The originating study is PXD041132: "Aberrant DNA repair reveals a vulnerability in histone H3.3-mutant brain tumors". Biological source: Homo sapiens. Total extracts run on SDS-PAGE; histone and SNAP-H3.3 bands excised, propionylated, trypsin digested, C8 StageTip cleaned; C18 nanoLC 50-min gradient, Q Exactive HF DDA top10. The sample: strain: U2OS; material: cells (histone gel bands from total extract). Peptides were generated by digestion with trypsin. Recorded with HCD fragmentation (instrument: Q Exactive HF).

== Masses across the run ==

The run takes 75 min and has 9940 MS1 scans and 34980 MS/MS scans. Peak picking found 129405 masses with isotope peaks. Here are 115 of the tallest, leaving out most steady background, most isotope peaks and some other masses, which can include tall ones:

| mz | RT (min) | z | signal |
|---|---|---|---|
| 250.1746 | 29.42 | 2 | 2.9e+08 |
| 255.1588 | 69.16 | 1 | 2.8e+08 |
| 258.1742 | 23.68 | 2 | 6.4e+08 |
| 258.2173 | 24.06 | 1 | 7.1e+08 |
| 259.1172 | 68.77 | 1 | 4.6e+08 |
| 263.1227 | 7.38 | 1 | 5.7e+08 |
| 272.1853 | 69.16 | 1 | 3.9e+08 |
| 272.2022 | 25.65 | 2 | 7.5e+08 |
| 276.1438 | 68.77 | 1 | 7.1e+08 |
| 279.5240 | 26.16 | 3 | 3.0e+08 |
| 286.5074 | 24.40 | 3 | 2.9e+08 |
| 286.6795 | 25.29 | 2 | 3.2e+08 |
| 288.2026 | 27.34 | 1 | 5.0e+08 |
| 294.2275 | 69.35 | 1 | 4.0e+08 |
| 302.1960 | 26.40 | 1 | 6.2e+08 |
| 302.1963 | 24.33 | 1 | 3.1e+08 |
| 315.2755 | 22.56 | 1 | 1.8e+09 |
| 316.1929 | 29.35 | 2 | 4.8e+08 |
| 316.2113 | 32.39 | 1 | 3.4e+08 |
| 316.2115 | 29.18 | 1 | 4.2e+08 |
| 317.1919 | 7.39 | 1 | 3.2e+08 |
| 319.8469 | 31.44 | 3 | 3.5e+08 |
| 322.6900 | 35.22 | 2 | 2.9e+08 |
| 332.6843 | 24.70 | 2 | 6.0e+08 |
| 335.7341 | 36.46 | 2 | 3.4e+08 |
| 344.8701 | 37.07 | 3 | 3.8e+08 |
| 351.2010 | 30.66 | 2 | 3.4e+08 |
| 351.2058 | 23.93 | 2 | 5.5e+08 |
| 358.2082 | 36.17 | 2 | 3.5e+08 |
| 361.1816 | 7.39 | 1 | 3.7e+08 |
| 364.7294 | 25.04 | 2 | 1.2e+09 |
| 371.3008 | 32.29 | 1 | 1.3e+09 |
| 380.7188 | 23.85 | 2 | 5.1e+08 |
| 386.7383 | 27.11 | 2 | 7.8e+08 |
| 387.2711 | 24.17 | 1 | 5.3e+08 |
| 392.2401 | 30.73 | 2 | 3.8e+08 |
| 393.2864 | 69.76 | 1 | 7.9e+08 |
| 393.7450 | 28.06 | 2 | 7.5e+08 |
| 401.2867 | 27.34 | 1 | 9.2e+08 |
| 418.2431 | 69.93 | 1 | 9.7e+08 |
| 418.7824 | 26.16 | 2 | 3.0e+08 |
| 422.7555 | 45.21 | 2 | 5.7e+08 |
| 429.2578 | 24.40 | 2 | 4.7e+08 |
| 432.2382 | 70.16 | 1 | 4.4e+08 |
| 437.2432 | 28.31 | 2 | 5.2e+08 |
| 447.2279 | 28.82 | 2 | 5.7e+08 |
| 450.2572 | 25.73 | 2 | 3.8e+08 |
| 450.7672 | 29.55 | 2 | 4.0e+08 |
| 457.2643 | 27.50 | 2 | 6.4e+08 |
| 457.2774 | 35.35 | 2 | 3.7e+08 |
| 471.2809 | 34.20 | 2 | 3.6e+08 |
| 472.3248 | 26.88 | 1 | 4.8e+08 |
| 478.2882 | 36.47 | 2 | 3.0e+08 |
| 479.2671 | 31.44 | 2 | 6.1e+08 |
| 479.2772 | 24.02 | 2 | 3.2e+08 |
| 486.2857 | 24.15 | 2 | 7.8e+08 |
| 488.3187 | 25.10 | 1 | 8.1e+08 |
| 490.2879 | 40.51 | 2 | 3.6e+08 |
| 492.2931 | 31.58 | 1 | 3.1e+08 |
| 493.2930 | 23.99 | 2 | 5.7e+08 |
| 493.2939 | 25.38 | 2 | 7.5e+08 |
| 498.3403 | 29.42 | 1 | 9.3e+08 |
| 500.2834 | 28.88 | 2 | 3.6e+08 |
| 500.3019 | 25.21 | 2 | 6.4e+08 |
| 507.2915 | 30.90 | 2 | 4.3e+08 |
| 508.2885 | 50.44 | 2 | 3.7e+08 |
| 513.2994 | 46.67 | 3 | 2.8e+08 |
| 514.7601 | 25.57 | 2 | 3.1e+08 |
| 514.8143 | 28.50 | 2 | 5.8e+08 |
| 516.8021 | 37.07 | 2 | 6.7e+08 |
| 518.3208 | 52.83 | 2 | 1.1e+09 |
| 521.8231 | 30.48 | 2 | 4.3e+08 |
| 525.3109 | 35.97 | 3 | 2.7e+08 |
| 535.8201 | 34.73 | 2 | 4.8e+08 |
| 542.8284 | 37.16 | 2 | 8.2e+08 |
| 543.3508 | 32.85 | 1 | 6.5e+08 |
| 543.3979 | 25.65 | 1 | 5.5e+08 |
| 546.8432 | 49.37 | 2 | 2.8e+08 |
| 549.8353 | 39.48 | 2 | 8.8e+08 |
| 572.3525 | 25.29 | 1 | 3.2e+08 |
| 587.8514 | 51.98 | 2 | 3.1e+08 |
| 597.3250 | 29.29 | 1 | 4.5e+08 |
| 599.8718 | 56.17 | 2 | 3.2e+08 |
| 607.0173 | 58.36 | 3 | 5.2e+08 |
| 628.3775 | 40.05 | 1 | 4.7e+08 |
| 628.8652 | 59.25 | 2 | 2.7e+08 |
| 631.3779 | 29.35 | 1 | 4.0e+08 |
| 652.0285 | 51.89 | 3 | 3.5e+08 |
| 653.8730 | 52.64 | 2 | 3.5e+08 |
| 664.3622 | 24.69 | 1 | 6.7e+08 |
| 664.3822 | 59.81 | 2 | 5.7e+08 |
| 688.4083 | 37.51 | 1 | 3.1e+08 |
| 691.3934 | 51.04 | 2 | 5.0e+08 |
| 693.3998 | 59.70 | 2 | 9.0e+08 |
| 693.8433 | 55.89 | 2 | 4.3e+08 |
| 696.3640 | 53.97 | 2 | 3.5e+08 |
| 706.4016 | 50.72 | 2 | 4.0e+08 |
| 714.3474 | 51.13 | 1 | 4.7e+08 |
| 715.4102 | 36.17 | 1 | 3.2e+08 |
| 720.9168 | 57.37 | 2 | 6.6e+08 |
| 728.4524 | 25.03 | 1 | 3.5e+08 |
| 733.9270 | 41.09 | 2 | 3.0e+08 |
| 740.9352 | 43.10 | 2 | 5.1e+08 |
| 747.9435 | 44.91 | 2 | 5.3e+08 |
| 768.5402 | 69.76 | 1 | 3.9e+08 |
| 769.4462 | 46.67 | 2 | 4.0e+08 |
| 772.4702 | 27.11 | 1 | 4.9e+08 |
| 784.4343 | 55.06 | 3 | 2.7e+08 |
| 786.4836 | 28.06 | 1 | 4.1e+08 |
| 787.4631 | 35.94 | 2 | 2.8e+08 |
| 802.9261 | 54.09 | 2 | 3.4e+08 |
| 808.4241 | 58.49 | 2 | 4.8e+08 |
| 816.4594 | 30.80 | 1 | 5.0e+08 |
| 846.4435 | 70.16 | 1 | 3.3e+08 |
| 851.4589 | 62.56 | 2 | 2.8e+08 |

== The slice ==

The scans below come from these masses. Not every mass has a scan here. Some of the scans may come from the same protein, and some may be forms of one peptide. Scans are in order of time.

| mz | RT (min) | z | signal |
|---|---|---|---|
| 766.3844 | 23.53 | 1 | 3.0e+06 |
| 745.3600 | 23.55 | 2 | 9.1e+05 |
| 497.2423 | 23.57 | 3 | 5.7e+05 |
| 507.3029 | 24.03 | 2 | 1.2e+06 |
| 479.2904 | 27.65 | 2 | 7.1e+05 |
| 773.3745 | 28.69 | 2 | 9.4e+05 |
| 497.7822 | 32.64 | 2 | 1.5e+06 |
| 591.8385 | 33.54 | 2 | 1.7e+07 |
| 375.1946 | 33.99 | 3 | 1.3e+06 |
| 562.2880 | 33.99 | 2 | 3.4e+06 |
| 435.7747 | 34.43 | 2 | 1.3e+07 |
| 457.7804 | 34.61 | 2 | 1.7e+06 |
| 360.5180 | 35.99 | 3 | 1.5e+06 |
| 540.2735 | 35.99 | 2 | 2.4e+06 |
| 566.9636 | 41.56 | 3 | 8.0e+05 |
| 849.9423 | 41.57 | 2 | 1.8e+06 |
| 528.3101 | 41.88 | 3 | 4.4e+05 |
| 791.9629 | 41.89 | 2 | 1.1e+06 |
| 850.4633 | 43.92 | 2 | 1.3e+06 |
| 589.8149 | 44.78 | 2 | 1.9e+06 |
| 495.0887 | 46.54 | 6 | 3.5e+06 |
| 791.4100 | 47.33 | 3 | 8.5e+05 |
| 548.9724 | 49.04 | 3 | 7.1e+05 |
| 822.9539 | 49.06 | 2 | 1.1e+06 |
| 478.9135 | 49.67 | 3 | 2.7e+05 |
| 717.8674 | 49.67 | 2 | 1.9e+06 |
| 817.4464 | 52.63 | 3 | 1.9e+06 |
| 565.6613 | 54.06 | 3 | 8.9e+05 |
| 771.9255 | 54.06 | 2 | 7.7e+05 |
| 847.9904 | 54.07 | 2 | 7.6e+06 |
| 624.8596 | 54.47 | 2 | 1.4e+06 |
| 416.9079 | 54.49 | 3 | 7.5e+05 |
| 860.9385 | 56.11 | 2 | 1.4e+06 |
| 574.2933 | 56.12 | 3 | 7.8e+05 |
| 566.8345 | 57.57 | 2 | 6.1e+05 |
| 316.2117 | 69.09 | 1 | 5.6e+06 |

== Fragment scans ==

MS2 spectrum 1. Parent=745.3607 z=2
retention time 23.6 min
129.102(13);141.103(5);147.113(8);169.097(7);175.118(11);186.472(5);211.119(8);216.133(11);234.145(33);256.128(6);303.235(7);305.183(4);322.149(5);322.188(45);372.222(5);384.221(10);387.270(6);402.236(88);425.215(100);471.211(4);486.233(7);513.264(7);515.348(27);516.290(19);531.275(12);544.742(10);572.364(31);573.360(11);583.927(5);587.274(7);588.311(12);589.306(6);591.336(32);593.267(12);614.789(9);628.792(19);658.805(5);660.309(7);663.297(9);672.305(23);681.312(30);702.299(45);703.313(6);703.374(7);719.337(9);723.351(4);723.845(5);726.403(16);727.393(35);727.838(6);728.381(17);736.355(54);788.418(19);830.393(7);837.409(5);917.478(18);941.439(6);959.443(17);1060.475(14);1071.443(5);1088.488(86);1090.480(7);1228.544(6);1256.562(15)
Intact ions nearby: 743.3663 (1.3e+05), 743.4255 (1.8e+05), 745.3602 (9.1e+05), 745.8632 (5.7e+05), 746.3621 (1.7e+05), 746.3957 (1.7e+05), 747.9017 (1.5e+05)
ID: AREETDKEEPASK
How sure: 99%
Annotation:
* 402.24 = y4
* 1088.49 = b9
* 736.36 = parent-H2O++
* 702.30 = b6
* 234.15 = y2
* 672.31 = b12++
* 628.79 = b11++
* 788.42 = y7
* 959.44 = b8
* 1256.56 = b11
* 129.10 = y1-H2O
* 531.28 = y5
* 593.27 = b10++
* 216.13 = y2-H2O
* 544.74 = b9++
* 384.22 = y4-H2O
* 663.30 = b12-H2O++
* 147.11 = y1
* 211.12 = b2-NH3
* 660.31 = y6
* 486.23 = b4
* 513.26 = y5-H2O
* 169.10 = internal PA
* 830.39 = b7
* 587.27 = b5
* 256.13 = internal PAS
* 941.44 = b8-H2O
* 322.15 = y6-NH3++
* 1071.44 = b9-NH3
* 141.10 = internal PA-CO
* 305.18 = y3
* 471.21 = b8-H2O++

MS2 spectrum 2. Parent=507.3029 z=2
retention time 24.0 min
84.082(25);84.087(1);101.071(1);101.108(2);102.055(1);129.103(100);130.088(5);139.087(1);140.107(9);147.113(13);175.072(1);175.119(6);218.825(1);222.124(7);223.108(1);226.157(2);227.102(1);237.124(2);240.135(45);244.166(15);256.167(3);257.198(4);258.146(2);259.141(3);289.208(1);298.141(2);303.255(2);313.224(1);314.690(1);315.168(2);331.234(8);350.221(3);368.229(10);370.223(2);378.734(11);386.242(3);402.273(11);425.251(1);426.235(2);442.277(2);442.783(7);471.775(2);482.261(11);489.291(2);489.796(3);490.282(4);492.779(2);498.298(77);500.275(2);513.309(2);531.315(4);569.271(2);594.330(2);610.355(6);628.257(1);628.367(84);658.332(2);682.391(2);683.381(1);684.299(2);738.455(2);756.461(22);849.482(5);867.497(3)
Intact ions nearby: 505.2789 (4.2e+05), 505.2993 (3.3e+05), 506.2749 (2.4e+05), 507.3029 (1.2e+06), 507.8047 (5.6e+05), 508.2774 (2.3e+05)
ID: EKKPEAK(prop)K
How sure: 90%
Annotation:
* 129.10 = y1-H2O
* 628.37 = y5
* 498.30 = parent-H2O++
* 240.14 = b2-H2O
* 84.08 = imm K-NH3
* 756.46 = y6
* 147.11 = y1
* 378.73 = y6++
* 482.26 = internal PEAK(prop)
* 402.27 = y3
* 368.23 = b3-H2O
* 331.23 = y2
* 442.78 = y7++
* 610.36 = y5-H2O
* 130.09 = y1-NH3
* 849.48 = b7-H2O
* 531.32 = y4
* 257.20 = internal KK
* 867.50 = b7
* 256.17 = internal AK(prop)
* 386.24 = b3
* 738.46 = y6-H2O
* 258.15 = b2
* 594.33 = b5-H2O
* 370.22 = y6-NH3++
* 426.24 = internal KPEA
* 513.31 = y4-H2O
* 101.11 = imm K
* 298.14 = internal PEA
* 226.16 = internal KP
* 425.25 = b7-H2O++
* 313.22 = y2-H2O
* 683.38 = b6
* 227.10 = internal PE
* 314.69 = y5++
* 102.06 = a1

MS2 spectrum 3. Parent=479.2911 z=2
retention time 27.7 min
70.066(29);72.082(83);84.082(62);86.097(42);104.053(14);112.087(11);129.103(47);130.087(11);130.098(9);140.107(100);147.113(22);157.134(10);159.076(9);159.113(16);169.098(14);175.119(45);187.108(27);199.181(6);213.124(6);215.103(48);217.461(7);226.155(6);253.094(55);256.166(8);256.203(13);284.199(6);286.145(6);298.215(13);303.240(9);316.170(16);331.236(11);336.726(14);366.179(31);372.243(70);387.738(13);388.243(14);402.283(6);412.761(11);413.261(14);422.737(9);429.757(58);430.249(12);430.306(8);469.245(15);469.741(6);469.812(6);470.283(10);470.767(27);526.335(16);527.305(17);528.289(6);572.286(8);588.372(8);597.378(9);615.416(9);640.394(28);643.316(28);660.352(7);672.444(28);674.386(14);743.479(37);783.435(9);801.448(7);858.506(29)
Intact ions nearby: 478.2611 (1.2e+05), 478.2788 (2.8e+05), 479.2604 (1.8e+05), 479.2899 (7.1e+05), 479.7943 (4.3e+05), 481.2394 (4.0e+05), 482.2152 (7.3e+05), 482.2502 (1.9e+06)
ID: VDAGGKVK(prop)K
How sure: 90%
Annotation:
* 72.08 = imm V
* 372.24 = y7++
* 84.08 = imm K-NH3
* 429.76 = y8++
* 215.10 = b2
* 129.10 = y1-H2O
* 743.48 = y7
* 858.51 = y8
* 672.44 = y6
* 187.11 = a2
* 147.11 = y1
* 336.73 = y6++
* 130.09 = y1-NH3
* 331.24 = y2
* 470.28 = parent-H2O++
* 615.42 = y5
* 430.31 = y3
* 286.15 = b3

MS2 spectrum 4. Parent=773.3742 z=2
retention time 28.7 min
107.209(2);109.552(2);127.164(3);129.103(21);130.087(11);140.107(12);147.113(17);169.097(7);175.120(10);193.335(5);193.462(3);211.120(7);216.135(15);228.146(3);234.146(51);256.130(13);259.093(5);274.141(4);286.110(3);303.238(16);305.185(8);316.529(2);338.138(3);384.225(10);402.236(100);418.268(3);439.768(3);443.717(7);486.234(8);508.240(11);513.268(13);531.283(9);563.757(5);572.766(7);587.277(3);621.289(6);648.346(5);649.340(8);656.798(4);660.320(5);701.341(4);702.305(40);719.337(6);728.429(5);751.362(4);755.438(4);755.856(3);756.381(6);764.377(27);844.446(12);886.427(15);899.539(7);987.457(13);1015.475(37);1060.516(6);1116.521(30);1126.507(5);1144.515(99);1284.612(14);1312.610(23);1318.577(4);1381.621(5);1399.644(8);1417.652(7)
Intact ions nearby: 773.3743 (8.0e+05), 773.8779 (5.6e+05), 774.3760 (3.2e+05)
Against scan 1, this peptide measures about 56.03 Da heavier. Shared peaks include scan 1's b5, b6, y1, y2, y3, y4, y5 and y6. Shifted by that mass, divided by the ion's charge: scan 1's b7 to 886.43, b8 to 1015.48, b9 to 1144.52, b9++ to 572.77, b10++ to 621.29.
ID: AREETDK(prop)EEPASK
How sure: 90%
Annotation:
* 402.24 = y4
* 1144.52 = b9
* 234.15 = y2
* 702.31 = b6
* 1015.48 = b8
* 1116.52 = a9
* 764.38 = parent-H2O++
* 1312.61 = b11
* 129.10 = y1-H2O
* 147.11 = y1
* 216.14 = y2-H2O
* 886.43 = b7
* 1284.61 = a11
* 256.13 = internal PAS
* 513.27 = y5-H2O
* 844.45 = y7
* 508.24 = b8++
* 130.09 = y1-NH3
* 384.23 = y4-H2O
* 531.28 = y5
* 1399.64 = b12
* 305.19 = y3
* 486.23 = b4
* 443.72 = b7++
* 211.12 = b2-NH3
* 169.10 = internal PA
* 572.77 = b9++
* 1060.52 = y9
* 621.29 = b10++
* 660.32 = y6
* 1381.62 = b12-H2O
* 259.09 = internal EE
* 563.76 = b9-H2O++
* 1126.51 = b9-H2O
* 656.80 = b11++
* 228.15 = b2
* 587.28 = b5

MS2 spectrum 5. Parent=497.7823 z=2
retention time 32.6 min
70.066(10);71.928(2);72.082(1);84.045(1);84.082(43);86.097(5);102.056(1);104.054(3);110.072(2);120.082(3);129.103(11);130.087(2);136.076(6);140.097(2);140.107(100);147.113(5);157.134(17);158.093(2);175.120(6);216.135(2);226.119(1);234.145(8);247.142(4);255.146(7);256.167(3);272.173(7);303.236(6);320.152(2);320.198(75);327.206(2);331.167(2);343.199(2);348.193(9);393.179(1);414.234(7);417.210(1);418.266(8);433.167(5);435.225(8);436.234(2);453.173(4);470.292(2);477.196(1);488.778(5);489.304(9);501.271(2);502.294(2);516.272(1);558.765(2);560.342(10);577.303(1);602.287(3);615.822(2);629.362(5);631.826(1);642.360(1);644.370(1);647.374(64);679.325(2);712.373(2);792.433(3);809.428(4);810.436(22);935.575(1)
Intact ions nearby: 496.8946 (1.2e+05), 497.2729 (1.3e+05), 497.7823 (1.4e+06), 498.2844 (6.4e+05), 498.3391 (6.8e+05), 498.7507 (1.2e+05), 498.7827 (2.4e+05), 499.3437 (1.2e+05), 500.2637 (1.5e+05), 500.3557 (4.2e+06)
ID: K(prop)YSAAK(prop)SK
How sure: 90%
Annotation:
* 320.20 = a2
* 647.37 = y6
* 84.08 = imm K-NH3
* 810.44 = y7
* 157.13 = a1
* 129.10 = y1-H2O
* 560.34 = y5
* 489.30 = y4
* 348.19 = b2
* 418.27 = y3
* 234.15 = y2
* 435.23 = b3
* 414.23 = internal SAAK(prop)
* 136.08 = imm Y
* 629.36 = y6-H2O
* 147.11 = y1
* 488.78 = parent-H2O++
* 792.43 = y7-H2O
* 256.17 = internal AK(prop)
* 343.20 = internal AK(prop)S
* 130.09 = y1-NH3
* 327.21 = internal AAK(prop)
* 216.14 = y2-H2O
* 331.17 = b2-NH3
* 393.18 = internal YSAA
* 577.30 = b5
* 417.21 = b3-H2O

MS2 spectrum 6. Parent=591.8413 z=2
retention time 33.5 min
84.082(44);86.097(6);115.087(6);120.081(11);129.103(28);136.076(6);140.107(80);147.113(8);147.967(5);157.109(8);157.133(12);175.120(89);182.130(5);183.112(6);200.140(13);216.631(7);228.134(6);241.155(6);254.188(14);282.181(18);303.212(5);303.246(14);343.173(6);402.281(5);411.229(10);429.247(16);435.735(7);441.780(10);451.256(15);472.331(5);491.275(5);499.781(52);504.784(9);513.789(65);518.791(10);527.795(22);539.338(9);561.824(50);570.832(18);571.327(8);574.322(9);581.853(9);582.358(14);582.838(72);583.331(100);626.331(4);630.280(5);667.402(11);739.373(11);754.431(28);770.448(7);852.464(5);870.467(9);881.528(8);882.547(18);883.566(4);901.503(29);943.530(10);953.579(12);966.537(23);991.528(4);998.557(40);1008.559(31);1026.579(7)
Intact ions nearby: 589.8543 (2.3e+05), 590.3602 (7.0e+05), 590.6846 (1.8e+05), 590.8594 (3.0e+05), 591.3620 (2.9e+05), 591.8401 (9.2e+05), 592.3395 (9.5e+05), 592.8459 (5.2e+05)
ID: K(prop)PFSQHVRK
How sure: 85%
Annotation:
* 583.33 = parent-NH3++
* 582.84 = parent-H2O++
* 499.78 = y8++
* 84.08 = imm K-NH3
* 998.56 = y8
* 901.50 = y7
* 129.10 = y1-H2O
* 754.43 = y6
* 282.18 = b2
* 429.25 = b3
* 451.26 = y7++
* 254.19 = a2
* 157.13 = a1
* 120.08 = imm F
* 667.40 = y5
* 518.79 = b8++
* 539.34 = y4
* 147.11 = y1
* 303.21 = y2
* 491.28 = y8-NH3++
* 402.28 = y3
* 626.33 = b5-H2O

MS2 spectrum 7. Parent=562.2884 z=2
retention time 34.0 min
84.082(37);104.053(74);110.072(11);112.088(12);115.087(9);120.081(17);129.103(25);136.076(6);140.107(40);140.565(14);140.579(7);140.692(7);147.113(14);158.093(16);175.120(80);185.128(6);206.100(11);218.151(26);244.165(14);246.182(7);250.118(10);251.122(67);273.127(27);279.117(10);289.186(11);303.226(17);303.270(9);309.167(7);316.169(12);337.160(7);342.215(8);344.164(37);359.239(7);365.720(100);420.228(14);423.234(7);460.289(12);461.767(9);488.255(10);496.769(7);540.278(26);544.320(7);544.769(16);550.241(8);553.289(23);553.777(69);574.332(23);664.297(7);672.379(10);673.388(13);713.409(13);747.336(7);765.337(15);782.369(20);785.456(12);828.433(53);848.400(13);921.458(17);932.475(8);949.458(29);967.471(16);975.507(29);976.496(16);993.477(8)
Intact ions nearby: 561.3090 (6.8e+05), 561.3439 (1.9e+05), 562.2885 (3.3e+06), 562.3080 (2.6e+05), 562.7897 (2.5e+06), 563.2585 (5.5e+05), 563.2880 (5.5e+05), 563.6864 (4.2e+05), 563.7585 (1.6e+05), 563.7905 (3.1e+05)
ID: MFDRNTK(prop)R
How sure: 90%
Annotation:
* 365.72 = y5++
* 175.12 = y1
* 104.05 = imm M
* 553.78 = parent-NH3++
* 251.12 = a2
* 828.43 = y6-NH3
* 949.46 = b7
* 975.51 = y7-NH3
* 574.33 = y4
* 553.29 = parent-H2O++
* 120.08 = imm F
* 921.46 = a7
* 158.09 = y1-NH3
* 765.34 = b6
* 713.41 = y5-NH3
* 112.09 = imm R-NH3
* 460.29 = y3
* 279.12 = b2
* 488.26 = y7-NH3++
* 342.22 = y2-NH3
* 550.24 = b4
* 359.24 = y2
* 496.77 = y7++
* 423.23 = y6++

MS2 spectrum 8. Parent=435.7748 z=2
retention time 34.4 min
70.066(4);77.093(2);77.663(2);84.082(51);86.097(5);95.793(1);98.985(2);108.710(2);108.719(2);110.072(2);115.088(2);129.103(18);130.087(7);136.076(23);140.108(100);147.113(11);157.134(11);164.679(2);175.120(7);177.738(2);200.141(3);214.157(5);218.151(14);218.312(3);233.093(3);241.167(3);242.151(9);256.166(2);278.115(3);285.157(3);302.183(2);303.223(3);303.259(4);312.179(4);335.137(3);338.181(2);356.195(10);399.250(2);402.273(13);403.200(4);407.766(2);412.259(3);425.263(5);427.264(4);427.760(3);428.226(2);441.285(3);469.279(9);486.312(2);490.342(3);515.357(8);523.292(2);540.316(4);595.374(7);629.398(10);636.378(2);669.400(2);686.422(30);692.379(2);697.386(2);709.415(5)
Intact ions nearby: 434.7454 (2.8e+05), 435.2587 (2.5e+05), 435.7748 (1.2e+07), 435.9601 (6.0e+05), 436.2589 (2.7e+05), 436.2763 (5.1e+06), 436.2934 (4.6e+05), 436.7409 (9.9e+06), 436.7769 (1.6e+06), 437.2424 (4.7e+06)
ID: K(prop)GNLK(prop)AK
How sure: 80%
Competing matches: (prop)-KGNLK(prop)AK, probability 10%
Localization is not certain.
Annotation for the first candidate:
* 84.08 = imm K-NH3
* 686.42 = y6
* 129.10 = y1-H2O
* 218.15 = y2
* 402.27 = y3
* 147.11 = y1
* 157.13 = a1
* 356.20 = b3
* 629.40 = y5
* 469.28 = b4
* 242.15 = b2
* 515.36 = y4
* 130.09 = y1-NH3
* 86.10 = imm L/I
* 214.16 = a2
* 427.26 = parent-NH3++
* 200.14 = y2-H2O
* 285.16 = internal GNL
* 412.26 = internal NLK(prop)
* 441.29 = a4
* 669.40 = y6-NH3
* 636.38 = b5-NH3
* 338.18 = b3-H2O

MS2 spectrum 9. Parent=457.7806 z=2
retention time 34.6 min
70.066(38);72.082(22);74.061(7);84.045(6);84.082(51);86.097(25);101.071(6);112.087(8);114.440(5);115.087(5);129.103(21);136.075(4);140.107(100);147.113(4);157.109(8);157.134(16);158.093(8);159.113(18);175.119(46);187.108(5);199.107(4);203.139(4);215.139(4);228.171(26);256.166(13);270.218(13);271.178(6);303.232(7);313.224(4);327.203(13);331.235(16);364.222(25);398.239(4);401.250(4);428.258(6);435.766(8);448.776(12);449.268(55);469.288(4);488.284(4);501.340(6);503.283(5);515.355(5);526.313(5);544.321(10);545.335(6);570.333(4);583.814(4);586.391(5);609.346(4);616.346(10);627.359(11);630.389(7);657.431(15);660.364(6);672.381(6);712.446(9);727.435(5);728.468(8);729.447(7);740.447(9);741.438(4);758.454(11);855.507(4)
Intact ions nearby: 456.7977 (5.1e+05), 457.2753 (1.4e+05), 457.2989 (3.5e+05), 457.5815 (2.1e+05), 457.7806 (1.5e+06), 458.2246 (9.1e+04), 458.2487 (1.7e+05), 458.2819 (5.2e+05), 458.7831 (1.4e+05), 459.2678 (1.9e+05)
ID: RGGVVGTLR
How sure: 99%
Annotation:
* 449.27 = parent-NH3++
* 175.12 = y1
* 86.10 = imm L/I
* 72.08 = imm V
* 256.17 = internal GVV
* 448.78 = parent-H2O++
* 758.45 = y8
* 627.36 = b7
* 712.45 = a8
* 740.45 = b8
* 158.09 = y1-NH3
* 112.09 = imm R-NH3
* 157.11 = y1-H2O
* 74.06 = imm T
* 545.34 = y5
* 271.18 = y2-NH3
* 428.26 = y4-H2O
* 526.31 = b6
* 609.35 = b7-H2O
* 469.29 = b5
* 741.44 = y8-NH3

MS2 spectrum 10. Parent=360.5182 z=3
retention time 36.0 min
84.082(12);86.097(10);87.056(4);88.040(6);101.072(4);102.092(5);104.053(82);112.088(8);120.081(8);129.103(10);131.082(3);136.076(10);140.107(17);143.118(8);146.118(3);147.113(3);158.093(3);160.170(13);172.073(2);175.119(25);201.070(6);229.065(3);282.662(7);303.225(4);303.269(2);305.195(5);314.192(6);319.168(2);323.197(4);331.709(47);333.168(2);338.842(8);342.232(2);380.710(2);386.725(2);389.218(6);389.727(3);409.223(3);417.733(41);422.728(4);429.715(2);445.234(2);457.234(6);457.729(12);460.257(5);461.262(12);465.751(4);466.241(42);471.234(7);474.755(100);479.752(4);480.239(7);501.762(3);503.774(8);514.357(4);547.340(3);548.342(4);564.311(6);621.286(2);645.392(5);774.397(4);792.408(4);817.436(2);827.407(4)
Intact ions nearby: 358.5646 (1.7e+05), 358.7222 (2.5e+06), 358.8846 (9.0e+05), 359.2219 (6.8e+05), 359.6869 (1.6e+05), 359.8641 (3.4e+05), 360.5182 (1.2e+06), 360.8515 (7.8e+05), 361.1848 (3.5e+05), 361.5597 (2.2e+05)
ID: MNGDK(prop)FRR
How sure: 90%
Annotation:
* 474.76 = y7++
* 104.05 = imm M
* 331.71 = y4++
* 466.24 = y7-NH3++
* 417.73 = y6++
* 175.12 = y1
* 461.26 = y3-NH3
* 112.09 = imm R-NH3
* 120.08 = imm F
* 88.04 = imm D
* 389.22 = y5++
* 314.19 = y2-NH3
* 465.75 = y7-H2O++
* 323.20 = y4-NH3++
* 87.06 = imm N
* 158.09 = y1-NH3
* 409.22 = y6-NH3++
* 229.07 = b2-NH3
* 380.71 = y5-NH3++
* 817.44 = y6-NH3
* 172.07 = internal NG

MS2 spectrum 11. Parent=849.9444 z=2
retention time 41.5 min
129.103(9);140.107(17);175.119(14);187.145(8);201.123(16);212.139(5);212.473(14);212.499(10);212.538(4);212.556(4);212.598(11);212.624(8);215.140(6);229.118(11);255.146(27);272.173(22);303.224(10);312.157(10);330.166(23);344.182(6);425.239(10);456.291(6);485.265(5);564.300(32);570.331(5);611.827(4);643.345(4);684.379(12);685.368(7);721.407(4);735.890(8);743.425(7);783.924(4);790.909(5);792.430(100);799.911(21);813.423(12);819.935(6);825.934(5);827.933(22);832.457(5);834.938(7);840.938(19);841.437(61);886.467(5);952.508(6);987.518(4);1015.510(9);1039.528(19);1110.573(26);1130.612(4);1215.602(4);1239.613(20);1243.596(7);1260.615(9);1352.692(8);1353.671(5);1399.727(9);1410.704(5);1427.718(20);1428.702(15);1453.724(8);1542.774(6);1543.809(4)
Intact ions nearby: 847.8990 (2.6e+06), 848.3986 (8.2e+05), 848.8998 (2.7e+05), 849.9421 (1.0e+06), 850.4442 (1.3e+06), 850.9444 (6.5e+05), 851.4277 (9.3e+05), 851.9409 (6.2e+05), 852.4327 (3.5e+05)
ID: DITLEASRENNK(prop)PR
How sure: 90%
Annotation:
* 792.43 = y13++
* 841.44 = parent-NH3++
* 564.30 = y9++
* 255.15 = y2-NH3
* 1110.57 = y9-NH3
* 330.17 = b3
* 272.17 = y2
* 1239.61 = y10-NH3
* 1427.72 = b12
* 1039.53 = y8-NH3
* 840.94 = parent-H2O++
* 201.12 = a2
* 175.12 = y1
* 684.38 = y5
* 813.42 = y6
* 229.12 = b2
* 312.16 = b3-H2O
* 425.24 = b4-H2O
* 1015.51 = b9
* 1399.73 = a12
* 1453.72 = y12-NH3
* 187.15 = internal IT-CO
* 1352.69 = y11-NH3
* 735.89 = y12++
* 685.37 = y11++
* 1243.60 = b11
* 215.14 = internal IT
* 456.29 = y3
* 952.51 = y7-NH3
* 344.18 = internal TLE
* 570.33 = y4
* 485.27 = y7++
* 886.47 = b8
* 1410.70 = b12-NH3
* 987.52 = a9
* 1215.60 = a11
* 783.92 = y13-NH3++

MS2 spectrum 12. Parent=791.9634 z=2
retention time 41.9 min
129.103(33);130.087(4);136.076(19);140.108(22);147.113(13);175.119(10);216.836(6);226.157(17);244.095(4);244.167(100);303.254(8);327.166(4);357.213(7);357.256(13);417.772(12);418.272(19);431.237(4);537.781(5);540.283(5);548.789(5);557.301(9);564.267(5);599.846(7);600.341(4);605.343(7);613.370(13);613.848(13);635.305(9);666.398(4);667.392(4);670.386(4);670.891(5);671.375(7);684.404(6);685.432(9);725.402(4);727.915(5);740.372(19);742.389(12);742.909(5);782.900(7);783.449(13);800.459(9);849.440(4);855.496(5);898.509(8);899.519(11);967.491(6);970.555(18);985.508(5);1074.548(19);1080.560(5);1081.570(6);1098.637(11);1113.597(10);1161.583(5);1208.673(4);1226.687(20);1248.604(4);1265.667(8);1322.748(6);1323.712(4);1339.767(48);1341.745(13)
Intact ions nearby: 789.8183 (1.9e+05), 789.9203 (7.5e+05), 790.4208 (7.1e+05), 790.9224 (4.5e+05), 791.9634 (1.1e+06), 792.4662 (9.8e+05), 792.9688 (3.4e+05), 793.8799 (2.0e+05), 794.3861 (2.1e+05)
ID: KIDQKAVDSQILPK
How sure: 99%
Annotation:
* 244.17 = y2
* 1339.77 = b12
* 129.10 = y1-H2O
* 1226.69 = b11
* 970.56 = y9
* 226.16 = y2-H2O
* 147.11 = y1
* 1341.75 = y12
* 613.37 = b5
* 613.85 = b11++
* 357.26 = y3
* 783.45 = parent-NH3++
* 1098.64 = y10
* 899.52 = y8
* 1113.60 = b10
* 685.43 = y6
* 557.30 = b10++
* 800.46 = y7
* 898.51 = b8
* 671.38 = y12++
* 357.21 = b3
* 605.34 = y11-NH3++
* 1322.75 = b12-NH3
* 684.40 = b6
* 727.92 = y13++
* 670.89 = b12++ isotope
* 548.79 = b10-NH3++
* 130.09 = y1-NH3
* 666.40 = b6-H2O
* 670.39 = b12++
* 1208.67 = b11-H2O
* 244.10 = internal DQ
* 1323.71 = y12-H2O

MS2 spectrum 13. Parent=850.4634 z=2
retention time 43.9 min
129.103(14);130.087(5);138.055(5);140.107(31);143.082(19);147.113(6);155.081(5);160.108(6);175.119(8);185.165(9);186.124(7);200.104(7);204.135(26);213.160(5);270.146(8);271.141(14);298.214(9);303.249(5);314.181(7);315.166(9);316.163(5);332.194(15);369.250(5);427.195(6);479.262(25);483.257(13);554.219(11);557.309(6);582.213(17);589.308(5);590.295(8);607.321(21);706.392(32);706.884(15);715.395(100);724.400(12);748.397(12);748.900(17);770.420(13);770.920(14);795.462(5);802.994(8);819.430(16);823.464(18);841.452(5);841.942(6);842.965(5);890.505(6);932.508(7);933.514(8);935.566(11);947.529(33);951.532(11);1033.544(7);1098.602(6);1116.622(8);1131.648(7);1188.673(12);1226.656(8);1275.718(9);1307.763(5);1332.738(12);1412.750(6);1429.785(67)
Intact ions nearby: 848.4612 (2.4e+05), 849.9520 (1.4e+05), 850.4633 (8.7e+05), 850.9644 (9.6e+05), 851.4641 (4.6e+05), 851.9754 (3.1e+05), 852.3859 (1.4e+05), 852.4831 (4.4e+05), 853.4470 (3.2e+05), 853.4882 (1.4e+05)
ID: AAQPGSGK(prop)GK(prop)VQFQGK
How sure: 90%
Annotation:
* 715.40 = y13++
* 1429.79 = y13
* 947.53 = y8
* 706.39 = y6
* 204.14 = y2
* 479.26 = y4
* 607.32 = y5
* 143.08 = b2
* 748.90 = b14++
* 332.19 = y3
* 706.88 = y13-NH3++
* 271.14 = b3
* 770.92 = y14-NH3++
* 129.10 = y1-H2O
* 483.26 = internal PGSGK(prop)
* 770.42 = y14-H2O++
* 1188.67 = y10
* 1332.74 = y12
* 1275.72 = y11
* 315.17 = y3-NH3
* 590.30 = y5-NH3
* 1131.65 = y9
* 200.10 = internal AQ
* 314.18 = y3-H2O
* 186.12 = y2-H2O
* 147.11 = y1
* 890.51 = y7
* 841.94 = parent-NH3++
* 1412.75 = y13-NH3
* 841.45 = parent-H2O++
* 130.09 = y1-NH3
* 155.08 = internal PG

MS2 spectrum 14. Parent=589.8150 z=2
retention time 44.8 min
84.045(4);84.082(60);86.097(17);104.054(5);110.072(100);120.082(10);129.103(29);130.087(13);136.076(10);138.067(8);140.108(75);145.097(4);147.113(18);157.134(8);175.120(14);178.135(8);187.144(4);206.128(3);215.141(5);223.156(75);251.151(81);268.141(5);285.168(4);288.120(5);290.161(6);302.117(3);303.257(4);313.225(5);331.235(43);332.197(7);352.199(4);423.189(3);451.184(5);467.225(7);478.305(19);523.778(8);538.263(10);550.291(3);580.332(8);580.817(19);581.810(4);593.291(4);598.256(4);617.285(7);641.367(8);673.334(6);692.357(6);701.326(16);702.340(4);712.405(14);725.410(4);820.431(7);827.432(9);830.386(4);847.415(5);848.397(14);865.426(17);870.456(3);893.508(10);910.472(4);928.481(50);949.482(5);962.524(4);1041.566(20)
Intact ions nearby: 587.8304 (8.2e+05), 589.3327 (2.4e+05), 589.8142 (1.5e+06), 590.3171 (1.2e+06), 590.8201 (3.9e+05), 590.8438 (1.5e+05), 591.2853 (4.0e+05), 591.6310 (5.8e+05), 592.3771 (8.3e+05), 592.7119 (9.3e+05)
ID: HLTDAYFK(prop)K
How sure: 90%
Annotation:
* 110.07 = imm H
* 251.15 = b2
* 223.16 = a2
* 84.08 = imm K-NH3
* 928.48 = y7
* 331.24 = y2
* 129.10 = y1-H2O
* 1041.57 = y8
* 478.31 = y3
* 147.11 = y1
* 86.10 = imm L/I
* 701.33 = b6
* 848.40 = b7
* 712.41 = y5
* 130.09 = y1-NH3
* 136.08 = imm Y
* 538.26 = b5
* 120.08 = imm F
* 827.43 = y6
* 641.37 = y4
* 467.23 = b4
* 332.20 = internal FK(prop)
* 673.33 = a6
* 451.18 = internal TDAY
* 313.23 = y2-H2O
* 215.14 = internal LT
* 288.12 = internal TDA
* 910.47 = y7-H2O
* 187.14 = internal LT-CO
* 352.20 = b3
* 830.39 = b7-H2O

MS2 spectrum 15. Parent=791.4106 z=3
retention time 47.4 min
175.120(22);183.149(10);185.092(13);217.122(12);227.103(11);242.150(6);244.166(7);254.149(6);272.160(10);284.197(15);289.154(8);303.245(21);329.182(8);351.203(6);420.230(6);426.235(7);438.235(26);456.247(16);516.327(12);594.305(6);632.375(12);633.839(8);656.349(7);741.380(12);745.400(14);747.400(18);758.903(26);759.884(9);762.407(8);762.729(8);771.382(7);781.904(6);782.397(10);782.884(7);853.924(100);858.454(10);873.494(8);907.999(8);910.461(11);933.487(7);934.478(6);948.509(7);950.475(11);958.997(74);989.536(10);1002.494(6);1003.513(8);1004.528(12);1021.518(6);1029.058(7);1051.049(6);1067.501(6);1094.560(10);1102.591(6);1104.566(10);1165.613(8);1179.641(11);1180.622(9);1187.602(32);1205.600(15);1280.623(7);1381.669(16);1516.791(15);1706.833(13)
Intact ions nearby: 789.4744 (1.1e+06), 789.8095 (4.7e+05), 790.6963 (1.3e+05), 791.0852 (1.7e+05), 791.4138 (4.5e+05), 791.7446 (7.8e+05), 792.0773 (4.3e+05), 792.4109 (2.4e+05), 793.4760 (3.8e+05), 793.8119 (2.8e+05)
ID: SPSK(prop)PLPEVTDEYKNDVKNR
How sure: 90%
Annotation:
* 853.92 = y14++
* 959.00 = y16++
* 438.24 = b4-H2O
* 175.12 = y1
* 456.25 = b4
* 1381.67 = y11
* 745.40 = y6
* 185.09 = b2
* 1706.83 = y14
* 516.33 = y4
* 910.46 = y15++
* 227.10 = internal PE
* 950.48 = y16-NH3++
* 1094.56 = y18++
* 272.16 = internal SK(prop)
* 1165.61 = y9
* 873.49 = y7
* 1280.62 = y10
* 244.17 = internal SK(prop)-CO
* 1051.05 = y17++
* 254.15 = internal SK(prop)-H2O

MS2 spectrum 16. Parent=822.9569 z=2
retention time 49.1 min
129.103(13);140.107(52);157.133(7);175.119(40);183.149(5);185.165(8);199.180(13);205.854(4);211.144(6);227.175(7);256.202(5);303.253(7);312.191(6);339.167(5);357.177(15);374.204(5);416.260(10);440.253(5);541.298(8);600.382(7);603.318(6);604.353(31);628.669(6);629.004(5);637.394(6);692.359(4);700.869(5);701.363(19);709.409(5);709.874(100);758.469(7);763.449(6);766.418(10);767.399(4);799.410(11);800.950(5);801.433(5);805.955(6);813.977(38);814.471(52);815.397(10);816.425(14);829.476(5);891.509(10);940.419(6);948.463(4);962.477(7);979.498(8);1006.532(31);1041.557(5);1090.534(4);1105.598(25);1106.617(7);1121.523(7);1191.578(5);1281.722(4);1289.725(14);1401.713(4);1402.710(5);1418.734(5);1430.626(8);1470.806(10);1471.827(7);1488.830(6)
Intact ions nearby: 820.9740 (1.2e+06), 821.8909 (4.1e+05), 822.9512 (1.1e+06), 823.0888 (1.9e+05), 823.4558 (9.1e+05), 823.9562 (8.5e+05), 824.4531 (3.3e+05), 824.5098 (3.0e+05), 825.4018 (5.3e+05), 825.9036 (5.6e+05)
ID: LLPLTQYPDSSVRR
How sure: 90%
Annotation:
* 709.87 = y12++
* 175.12 = y1
* 604.35 = y5
* 701.36 = y6-H2O
* 816.43 = y7
* 199.18 = a2
* 799.41 = y7-NH3
* 1470.81 = b13
* 766.42 = y13++
* 979.50 = y8
* 227.18 = b2
* 962.48 = y8-NH3
* 312.19 = internal PLT
* 1418.73 = y12
* 1191.58 = y10-NH3
* 440.25 = internal PLTQ
* 700.87 = y12-H2O++
* 829.48 = b7
* 1402.71 = y12-NH3 isotope
* 1041.56 = b9
* 1401.71 = y12-NH3
* 1090.53 = y9-NH3

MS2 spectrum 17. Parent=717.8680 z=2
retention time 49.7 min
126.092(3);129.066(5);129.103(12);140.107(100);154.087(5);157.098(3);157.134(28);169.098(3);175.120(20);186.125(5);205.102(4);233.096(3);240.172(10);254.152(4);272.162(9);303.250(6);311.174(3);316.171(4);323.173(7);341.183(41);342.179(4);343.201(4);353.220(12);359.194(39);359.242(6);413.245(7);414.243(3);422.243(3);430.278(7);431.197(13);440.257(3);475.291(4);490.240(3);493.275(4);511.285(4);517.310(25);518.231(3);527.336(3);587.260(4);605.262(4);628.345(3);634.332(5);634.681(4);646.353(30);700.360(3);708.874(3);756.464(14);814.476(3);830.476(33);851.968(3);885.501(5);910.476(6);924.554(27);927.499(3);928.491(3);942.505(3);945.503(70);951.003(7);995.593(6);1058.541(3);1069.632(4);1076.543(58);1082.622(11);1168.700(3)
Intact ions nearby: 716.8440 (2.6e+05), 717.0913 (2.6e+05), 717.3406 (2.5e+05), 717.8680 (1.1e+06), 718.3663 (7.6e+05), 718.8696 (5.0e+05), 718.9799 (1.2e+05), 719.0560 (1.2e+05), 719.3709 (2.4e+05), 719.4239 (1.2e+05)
ID: SSK(prop)MDLAESAK(prop)R
How sure: 90%
Annotation:
* 945.50 = y8
* 1076.54 = y9
* 341.18 = b3-H2O
* 359.19 = b3
* 830.48 = y7
* 646.35 = y5
* 517.31 = y4
* 175.12 = y1
* 431.20 = internal K(prop)MD
* 272.16 = internal SK(prop)
* 430.28 = y3
* 359.24 = y2
* 605.26 = b5
* 316.17 = internal K(prop)M
* 343.20 = internal SAK(prop)
* 254.15 = internal SK(prop)-H2O
* 518.23 = internal SK(prop)MD
* 1058.54 = y9-H2O
* 700.36 = y6-NH3
* 927.50 = y8-H2O
* 628.35 = y5-H2O
* 490.24 = b4

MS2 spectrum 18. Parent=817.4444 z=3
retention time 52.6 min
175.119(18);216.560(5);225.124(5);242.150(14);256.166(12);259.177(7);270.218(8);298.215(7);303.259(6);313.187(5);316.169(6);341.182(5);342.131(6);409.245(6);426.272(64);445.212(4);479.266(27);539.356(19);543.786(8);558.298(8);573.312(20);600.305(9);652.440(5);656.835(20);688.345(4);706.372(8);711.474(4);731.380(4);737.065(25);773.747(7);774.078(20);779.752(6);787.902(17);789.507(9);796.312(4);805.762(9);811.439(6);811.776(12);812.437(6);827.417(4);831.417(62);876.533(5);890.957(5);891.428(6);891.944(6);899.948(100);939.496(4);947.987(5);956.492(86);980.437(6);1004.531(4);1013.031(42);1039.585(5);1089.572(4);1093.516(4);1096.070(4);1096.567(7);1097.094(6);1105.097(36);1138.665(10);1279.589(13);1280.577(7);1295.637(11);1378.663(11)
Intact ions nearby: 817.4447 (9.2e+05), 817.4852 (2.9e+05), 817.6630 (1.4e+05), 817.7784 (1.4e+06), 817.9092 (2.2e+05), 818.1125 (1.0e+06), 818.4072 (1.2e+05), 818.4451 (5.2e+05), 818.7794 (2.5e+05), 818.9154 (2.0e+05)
ID: LQK(prop)ILHSYVPEEIRDGNQVR
How sure: 90%
Annotation:
* 899.95 = y15++
* 956.49 = y16++
* 426.27 = b3
* 831.42 = y14++
* 1013.03 = y17++
* 1105.10 = y18++
* 479.27 = y8++
* 737.07 = y18+++
* 656.84 = y11++
* 573.31 = y5
* 539.36 = b4
* 175.12 = y1
* 787.90 = y13++
* 242.15 = b2
* 811.78 = parent-NH3+++
* 1295.64 = y11-NH3
* 1138.67 = b9
* 789.51 = b6
* 543.79 = y9++
* 706.37 = y12++
* 270.22 = internal K(prop)I-CO
* 298.22 = internal K(prop)I
* 891.43 = y15-NH3++
* 779.75 = y19+++
* 811.44 = parent-H2O+++
* 409.25 = b3-NH3
* 225.12 = b2-NH3
* 313.19 = internal QK(prop)
* 652.44 = b5
* 876.53 = b7
* 688.35 = y6
* 827.42 = y7-NH3

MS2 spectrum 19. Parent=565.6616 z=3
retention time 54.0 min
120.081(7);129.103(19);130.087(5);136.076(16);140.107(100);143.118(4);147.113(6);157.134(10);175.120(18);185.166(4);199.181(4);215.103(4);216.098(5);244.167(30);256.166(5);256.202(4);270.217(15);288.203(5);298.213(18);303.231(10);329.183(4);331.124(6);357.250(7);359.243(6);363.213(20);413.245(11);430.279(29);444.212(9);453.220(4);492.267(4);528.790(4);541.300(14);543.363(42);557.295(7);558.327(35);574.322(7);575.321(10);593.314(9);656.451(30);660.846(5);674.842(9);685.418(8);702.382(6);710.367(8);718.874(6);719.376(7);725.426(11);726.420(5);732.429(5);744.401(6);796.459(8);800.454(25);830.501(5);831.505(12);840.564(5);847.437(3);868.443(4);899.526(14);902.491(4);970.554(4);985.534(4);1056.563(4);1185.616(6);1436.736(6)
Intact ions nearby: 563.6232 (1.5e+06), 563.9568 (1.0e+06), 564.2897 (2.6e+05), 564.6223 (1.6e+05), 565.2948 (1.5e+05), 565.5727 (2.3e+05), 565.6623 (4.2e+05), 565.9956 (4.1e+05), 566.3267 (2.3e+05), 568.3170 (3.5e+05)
Relative to scan 12, this peptide measures about 112.05 Da heavier. The peaks in common include that scan's y1, y2, y3, y6, y7, y8 and y9. Shifted by that mass, divided by the ion's charge: that scan's b5 to 725.43, b6 to 796.46, b12++ to 726.42.
ID: K(prop)IDQK(prop)AVDSQILPK
How sure: 90%
Annotation:
* 244.17 = y2
* 800.45 = y7
* 363.21 = b5++
* 129.10 = y1-H2O
* 298.21 = b2
* 270.22 = a2
* 541.30 = b4
* 899.53 = y8
* 725.43 = b5
* 413.25 = b3
* 157.13 = a1
* 444.21 = internal DSQI
* 796.46 = b6
* 685.42 = y6
* 357.25 = y3
* 147.11 = y1
* 331.12 = internal DSQ
* 726.42 = b12++
* 130.09 = y1-NH3
* 329.18 = internal SQI
* 970.55 = y9

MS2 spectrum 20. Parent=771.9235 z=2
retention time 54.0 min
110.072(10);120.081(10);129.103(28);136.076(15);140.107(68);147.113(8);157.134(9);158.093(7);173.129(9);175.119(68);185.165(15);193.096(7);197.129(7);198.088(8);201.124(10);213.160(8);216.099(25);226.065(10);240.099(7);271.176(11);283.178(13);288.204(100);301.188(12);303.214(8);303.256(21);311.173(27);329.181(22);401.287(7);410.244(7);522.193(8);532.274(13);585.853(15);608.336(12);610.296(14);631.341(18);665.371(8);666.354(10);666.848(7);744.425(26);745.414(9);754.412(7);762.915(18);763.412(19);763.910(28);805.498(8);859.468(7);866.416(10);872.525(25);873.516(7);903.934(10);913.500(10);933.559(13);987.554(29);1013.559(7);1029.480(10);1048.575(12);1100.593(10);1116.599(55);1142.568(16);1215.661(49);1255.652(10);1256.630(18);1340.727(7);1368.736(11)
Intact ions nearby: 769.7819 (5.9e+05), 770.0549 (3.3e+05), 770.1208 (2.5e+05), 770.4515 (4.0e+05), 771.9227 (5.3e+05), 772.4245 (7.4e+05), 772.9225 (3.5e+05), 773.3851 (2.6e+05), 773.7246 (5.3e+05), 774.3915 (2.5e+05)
ID: (pyro)-QQVRDQGAYLILR
How sure: 99%
Annotation:
* 288.20 = y2
* 175.12 = y1
* 763.91 = parent-NH3++ isotope
* 311.17 = a3
* 763.41 = parent-NH3++
* 762.92 = parent-H2O++
* 1142.57 = b10
* 136.08 = imm Y
* 610.30 = b5
* 933.56 = y8
* 1048.58 = y9
* 1368.74 = b12
* 271.18 = y2-NH3
* 866.42 = b8
* 1029.48 = b9
* 1255.65 = b11
* 805.50 = y7
* 240.10 = b2
* 158.09 = y1-NH3
* 401.29 = y3

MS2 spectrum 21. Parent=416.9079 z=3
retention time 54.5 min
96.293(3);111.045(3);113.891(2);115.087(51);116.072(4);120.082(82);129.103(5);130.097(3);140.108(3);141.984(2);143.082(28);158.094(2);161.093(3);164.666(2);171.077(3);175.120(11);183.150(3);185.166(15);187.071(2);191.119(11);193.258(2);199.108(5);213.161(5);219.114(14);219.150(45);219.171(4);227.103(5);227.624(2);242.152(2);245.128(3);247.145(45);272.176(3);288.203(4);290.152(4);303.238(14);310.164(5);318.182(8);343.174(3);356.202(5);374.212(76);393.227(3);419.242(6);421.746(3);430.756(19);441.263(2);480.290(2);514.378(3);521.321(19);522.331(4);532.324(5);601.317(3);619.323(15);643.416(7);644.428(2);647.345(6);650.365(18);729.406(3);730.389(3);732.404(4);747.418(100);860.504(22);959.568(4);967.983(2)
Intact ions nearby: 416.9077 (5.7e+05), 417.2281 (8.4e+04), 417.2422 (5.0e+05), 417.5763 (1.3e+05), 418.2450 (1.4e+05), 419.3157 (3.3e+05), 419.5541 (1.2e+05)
ID: AAFVLPEFARK
How sure: 99%
Annotation:
* 747.42 = y6
* 120.08 = imm F
* 374.21 = y6++
* 115.09 = a2
* 247.15 = internal FV
* 219.15 = internal FV-CO
* 143.08 = b2
* 860.50 = y7
* 521.32 = y4
* 430.76 = y7++
* 650.37 = y5
* 185.17 = internal VL-CO
* 219.11 = internal AF
* 191.12 = internal AF-CO
* 318.18 = internal AFV
* 227.10 = internal PE
* 199.11 = internal PE-CO
* 129.10 = y1-H2O
* 213.16 = internal VL
* 290.15 = b3
* 959.57 = y8
* 601.32 = internal PEFAR
* 421.75 = y7-H2O++
* 729.41 = y6-H2O
* 730.39 = y6-NH3
* 480.29 = y8++

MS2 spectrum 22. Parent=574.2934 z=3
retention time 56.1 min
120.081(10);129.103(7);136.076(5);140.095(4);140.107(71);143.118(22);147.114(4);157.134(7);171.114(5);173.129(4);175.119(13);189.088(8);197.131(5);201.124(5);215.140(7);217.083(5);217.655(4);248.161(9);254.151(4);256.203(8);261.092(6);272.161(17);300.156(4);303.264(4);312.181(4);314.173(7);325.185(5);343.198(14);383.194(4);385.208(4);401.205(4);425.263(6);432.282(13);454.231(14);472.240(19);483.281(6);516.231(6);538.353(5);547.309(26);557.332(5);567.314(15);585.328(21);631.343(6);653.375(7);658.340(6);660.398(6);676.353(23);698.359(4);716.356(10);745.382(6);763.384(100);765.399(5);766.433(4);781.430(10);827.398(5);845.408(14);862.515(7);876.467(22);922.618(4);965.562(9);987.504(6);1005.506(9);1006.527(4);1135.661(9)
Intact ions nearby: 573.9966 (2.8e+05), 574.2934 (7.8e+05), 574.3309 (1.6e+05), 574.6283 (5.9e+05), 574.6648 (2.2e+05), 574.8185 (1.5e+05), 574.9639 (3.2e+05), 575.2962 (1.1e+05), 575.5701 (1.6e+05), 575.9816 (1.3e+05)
ID: SK(prop)AELMEISEDK(prop)TK
How sure: 90%
Annotation:
* 763.38 = y6
* 547.31 = y4
* 676.35 = y5
* 876.47 = y7
* 585.33 = b5
* 472.24 = b4
* 272.16 = b2
* 567.31 = b5-H2O
* 454.23 = b4-H2O
* 343.20 = b3
* 845.41 = b7
* 432.28 = y3
* 1005.51 = y8
* 248.16 = y2
* 189.09 = internal SE-CO
* 129.10 = y1-H2O
* 314.17 = internal AEL
* 261.09 = internal ME
* 987.50 = y8-H2O
* 658.34 = y5-H2O
* 516.23 = internal SEDK(prop)
* 827.40 = b7-H2O
* 557.33 = a5
* 201.12 = internal IS
* 217.08 = internal SE
* 325.19 = b3-H2O
* 401.21 = internal DK(prop)T
* 300.16 = internal DK(prop)
* 698.36 = b6-H2O
* 147.11 = y1
* 385.21 = internal K(prop)AE
* 254.15 = b2-H2O
* 383.19 = internal DK(prop)T-H2O
* 173.13 = internal IS-CO

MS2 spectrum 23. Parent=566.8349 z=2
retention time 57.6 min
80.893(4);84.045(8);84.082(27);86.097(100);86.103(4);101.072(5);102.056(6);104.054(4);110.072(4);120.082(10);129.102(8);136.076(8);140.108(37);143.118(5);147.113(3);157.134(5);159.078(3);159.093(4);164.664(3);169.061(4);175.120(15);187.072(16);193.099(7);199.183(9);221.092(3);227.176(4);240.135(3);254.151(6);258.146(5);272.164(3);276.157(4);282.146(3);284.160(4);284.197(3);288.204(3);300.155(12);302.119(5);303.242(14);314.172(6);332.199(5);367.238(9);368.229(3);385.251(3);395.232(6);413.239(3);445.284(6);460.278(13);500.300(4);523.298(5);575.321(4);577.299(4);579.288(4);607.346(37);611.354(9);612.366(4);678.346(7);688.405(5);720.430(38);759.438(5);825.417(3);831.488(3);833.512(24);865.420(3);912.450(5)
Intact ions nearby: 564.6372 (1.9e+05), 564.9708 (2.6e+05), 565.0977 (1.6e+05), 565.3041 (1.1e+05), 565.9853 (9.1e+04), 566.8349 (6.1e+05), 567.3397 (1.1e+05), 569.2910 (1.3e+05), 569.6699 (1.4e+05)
ID: EGIILFK(prop)EK
How sure: 90%
Annotation:
* 86.10 = imm L/I
* 720.43 = y5
* 607.35 = y4
* 84.08 = imm K-NH3
* 833.51 = y6
* 187.07 = b2
* 460.28 = y3
* 300.16 = b3
* 120.08 = imm F
* 199.18 = internal II-CO
* 129.10 = y1-H2O
* 84.05 = imm E-H2O
* 314.17 = internal K(prop)E
* 102.06 = a1
* 445.28 = internal LFK(prop)
* 395.23 = b4-H2O
* 332.20 = internal FK(prop)
* 258.15 = y2-H2O
* 227.18 = internal II
* 169.06 = b2-H2O
* 276.16 = y2
* 272.16 = a3
* 284.20 = internal GII
* 282.15 = b3-H2O
* 147.11 = y1
* 159.08 = a2
* 413.24 = b4

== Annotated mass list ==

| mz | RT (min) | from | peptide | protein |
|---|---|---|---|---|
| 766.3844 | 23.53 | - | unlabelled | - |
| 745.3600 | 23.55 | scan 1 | AREETDKEEPASK | SSB |
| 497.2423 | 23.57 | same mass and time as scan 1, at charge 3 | AREETDKEEPASK | SSB |
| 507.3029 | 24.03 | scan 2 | EKKPEAK(prop)K | RPL6 |
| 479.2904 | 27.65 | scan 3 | VDAGGKVK(prop)K | RPL6 |
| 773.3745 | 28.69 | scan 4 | AREETDK(prop)EEPASK | SSB |
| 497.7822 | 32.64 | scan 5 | K(prop)YSAAK(prop)SK | RPL6 |
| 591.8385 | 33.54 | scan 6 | K(prop)PFSQHVRK | RPL6 |
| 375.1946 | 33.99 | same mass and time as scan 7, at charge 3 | MFDRNTK(prop)R | PPP2R2A (or a close relative) |
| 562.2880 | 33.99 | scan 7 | MFDRNTK(prop)R | PPP2R2A (or a close relative) |
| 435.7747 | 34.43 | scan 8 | K(prop)GNLK(prop)AK (site uncertain) | RPL6 |
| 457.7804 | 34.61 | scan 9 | RGGVVGTLR | HGH1 |
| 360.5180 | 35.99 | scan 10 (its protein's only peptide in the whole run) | MNGDK(prop)FRR | MAGT1 (rests on one peptide) |
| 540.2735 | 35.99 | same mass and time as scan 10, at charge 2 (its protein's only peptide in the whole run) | MNGDK(prop)FRR | MAGT1 (rests on one peptide) |
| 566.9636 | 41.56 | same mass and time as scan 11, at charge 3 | DITLEASRENNK(prop)PR | PPP2R2A |
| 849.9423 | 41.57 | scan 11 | DITLEASRENNK(prop)PR | PPP2R2A |
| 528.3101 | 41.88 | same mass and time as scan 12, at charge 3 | KIDQKAVDSQILPK | RPL6 |
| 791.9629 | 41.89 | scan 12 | KIDQKAVDSQILPK | RPL6 |
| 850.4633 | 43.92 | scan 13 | AAQPGSGK(prop)GK(prop)VQFQGK | SSB |
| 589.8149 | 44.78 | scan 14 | HLTDAYFK(prop)K | RPL6 |
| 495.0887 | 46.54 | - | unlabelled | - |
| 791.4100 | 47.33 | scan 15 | SPSK(prop)PLPEVTDEYKNDVKNR | SSB |
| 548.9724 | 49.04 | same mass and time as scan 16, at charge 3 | LLPLTQYPDSSVRR | HGH1 |
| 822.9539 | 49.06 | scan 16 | LLPLTQYPDSSVRR | HGH1 |
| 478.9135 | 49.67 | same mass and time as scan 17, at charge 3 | SSK(prop)MDLAESAK(prop)R | ELP4 |
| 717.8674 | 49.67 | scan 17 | SSK(prop)MDLAESAK(prop)R | ELP4 |
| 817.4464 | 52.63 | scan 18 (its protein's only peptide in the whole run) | LQK(prop)ILHSYVPEEIRDGNQVR | NSUN4 (rests on one peptide) |
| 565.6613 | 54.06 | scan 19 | K(prop)IDQK(prop)AVDSQILPK | RPL6 |
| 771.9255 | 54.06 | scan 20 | (pyro)-QQVRDQGAYLILR | HGH1 |
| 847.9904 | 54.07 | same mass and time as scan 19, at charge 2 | K(prop)IDQK(prop)AVDSQILPK | RPL6 |
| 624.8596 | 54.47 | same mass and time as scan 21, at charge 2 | AAFVLPEFARK | SRM |
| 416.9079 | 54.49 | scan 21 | AAFVLPEFARK | SRM |
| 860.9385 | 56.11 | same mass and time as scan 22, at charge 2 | SK(prop)AELMEISEDK(prop)TK | SSB |
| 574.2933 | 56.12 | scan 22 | SK(prop)AELMEISEDK(prop)TK | SSB |
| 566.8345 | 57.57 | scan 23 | EGIILFK(prop)EK | SSB |
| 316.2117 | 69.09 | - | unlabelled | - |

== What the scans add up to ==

- Scans 1, 4, 13, 15, 22 and 23: 5 peptides of Lupus La protein (SSB, P05455). These scans cover residues 75-88, 92-111, 270-278, 345-360 and 385-397 of its 408 residues.
- Scans 2, 3, 5, 6, 8, 12, 14 and 19: 7 peptides of Large ribosomal subunit protein eL6 (RPL6, Q02878). These scans cover residues 13-35, 72-79, 131-139, 211-219 and 247-260 of its 288 residues.
- Scans 7 and 11: 2 peptides of Serine/threonine-protein phosphatase 2A 55 kDa regulatory subunit B alpha isoform (PPP2R2A, P63151). These scans cover residues 368-389 of its 447 residues. 1 of the peptides could also come from a close relative.
- Scans 9, 16 and 20: 3 peptides of Protein HGH1 homolog (HGH1, Q9BTY7). These scans cover residues 204-225 and 304-316 of its 390 residues.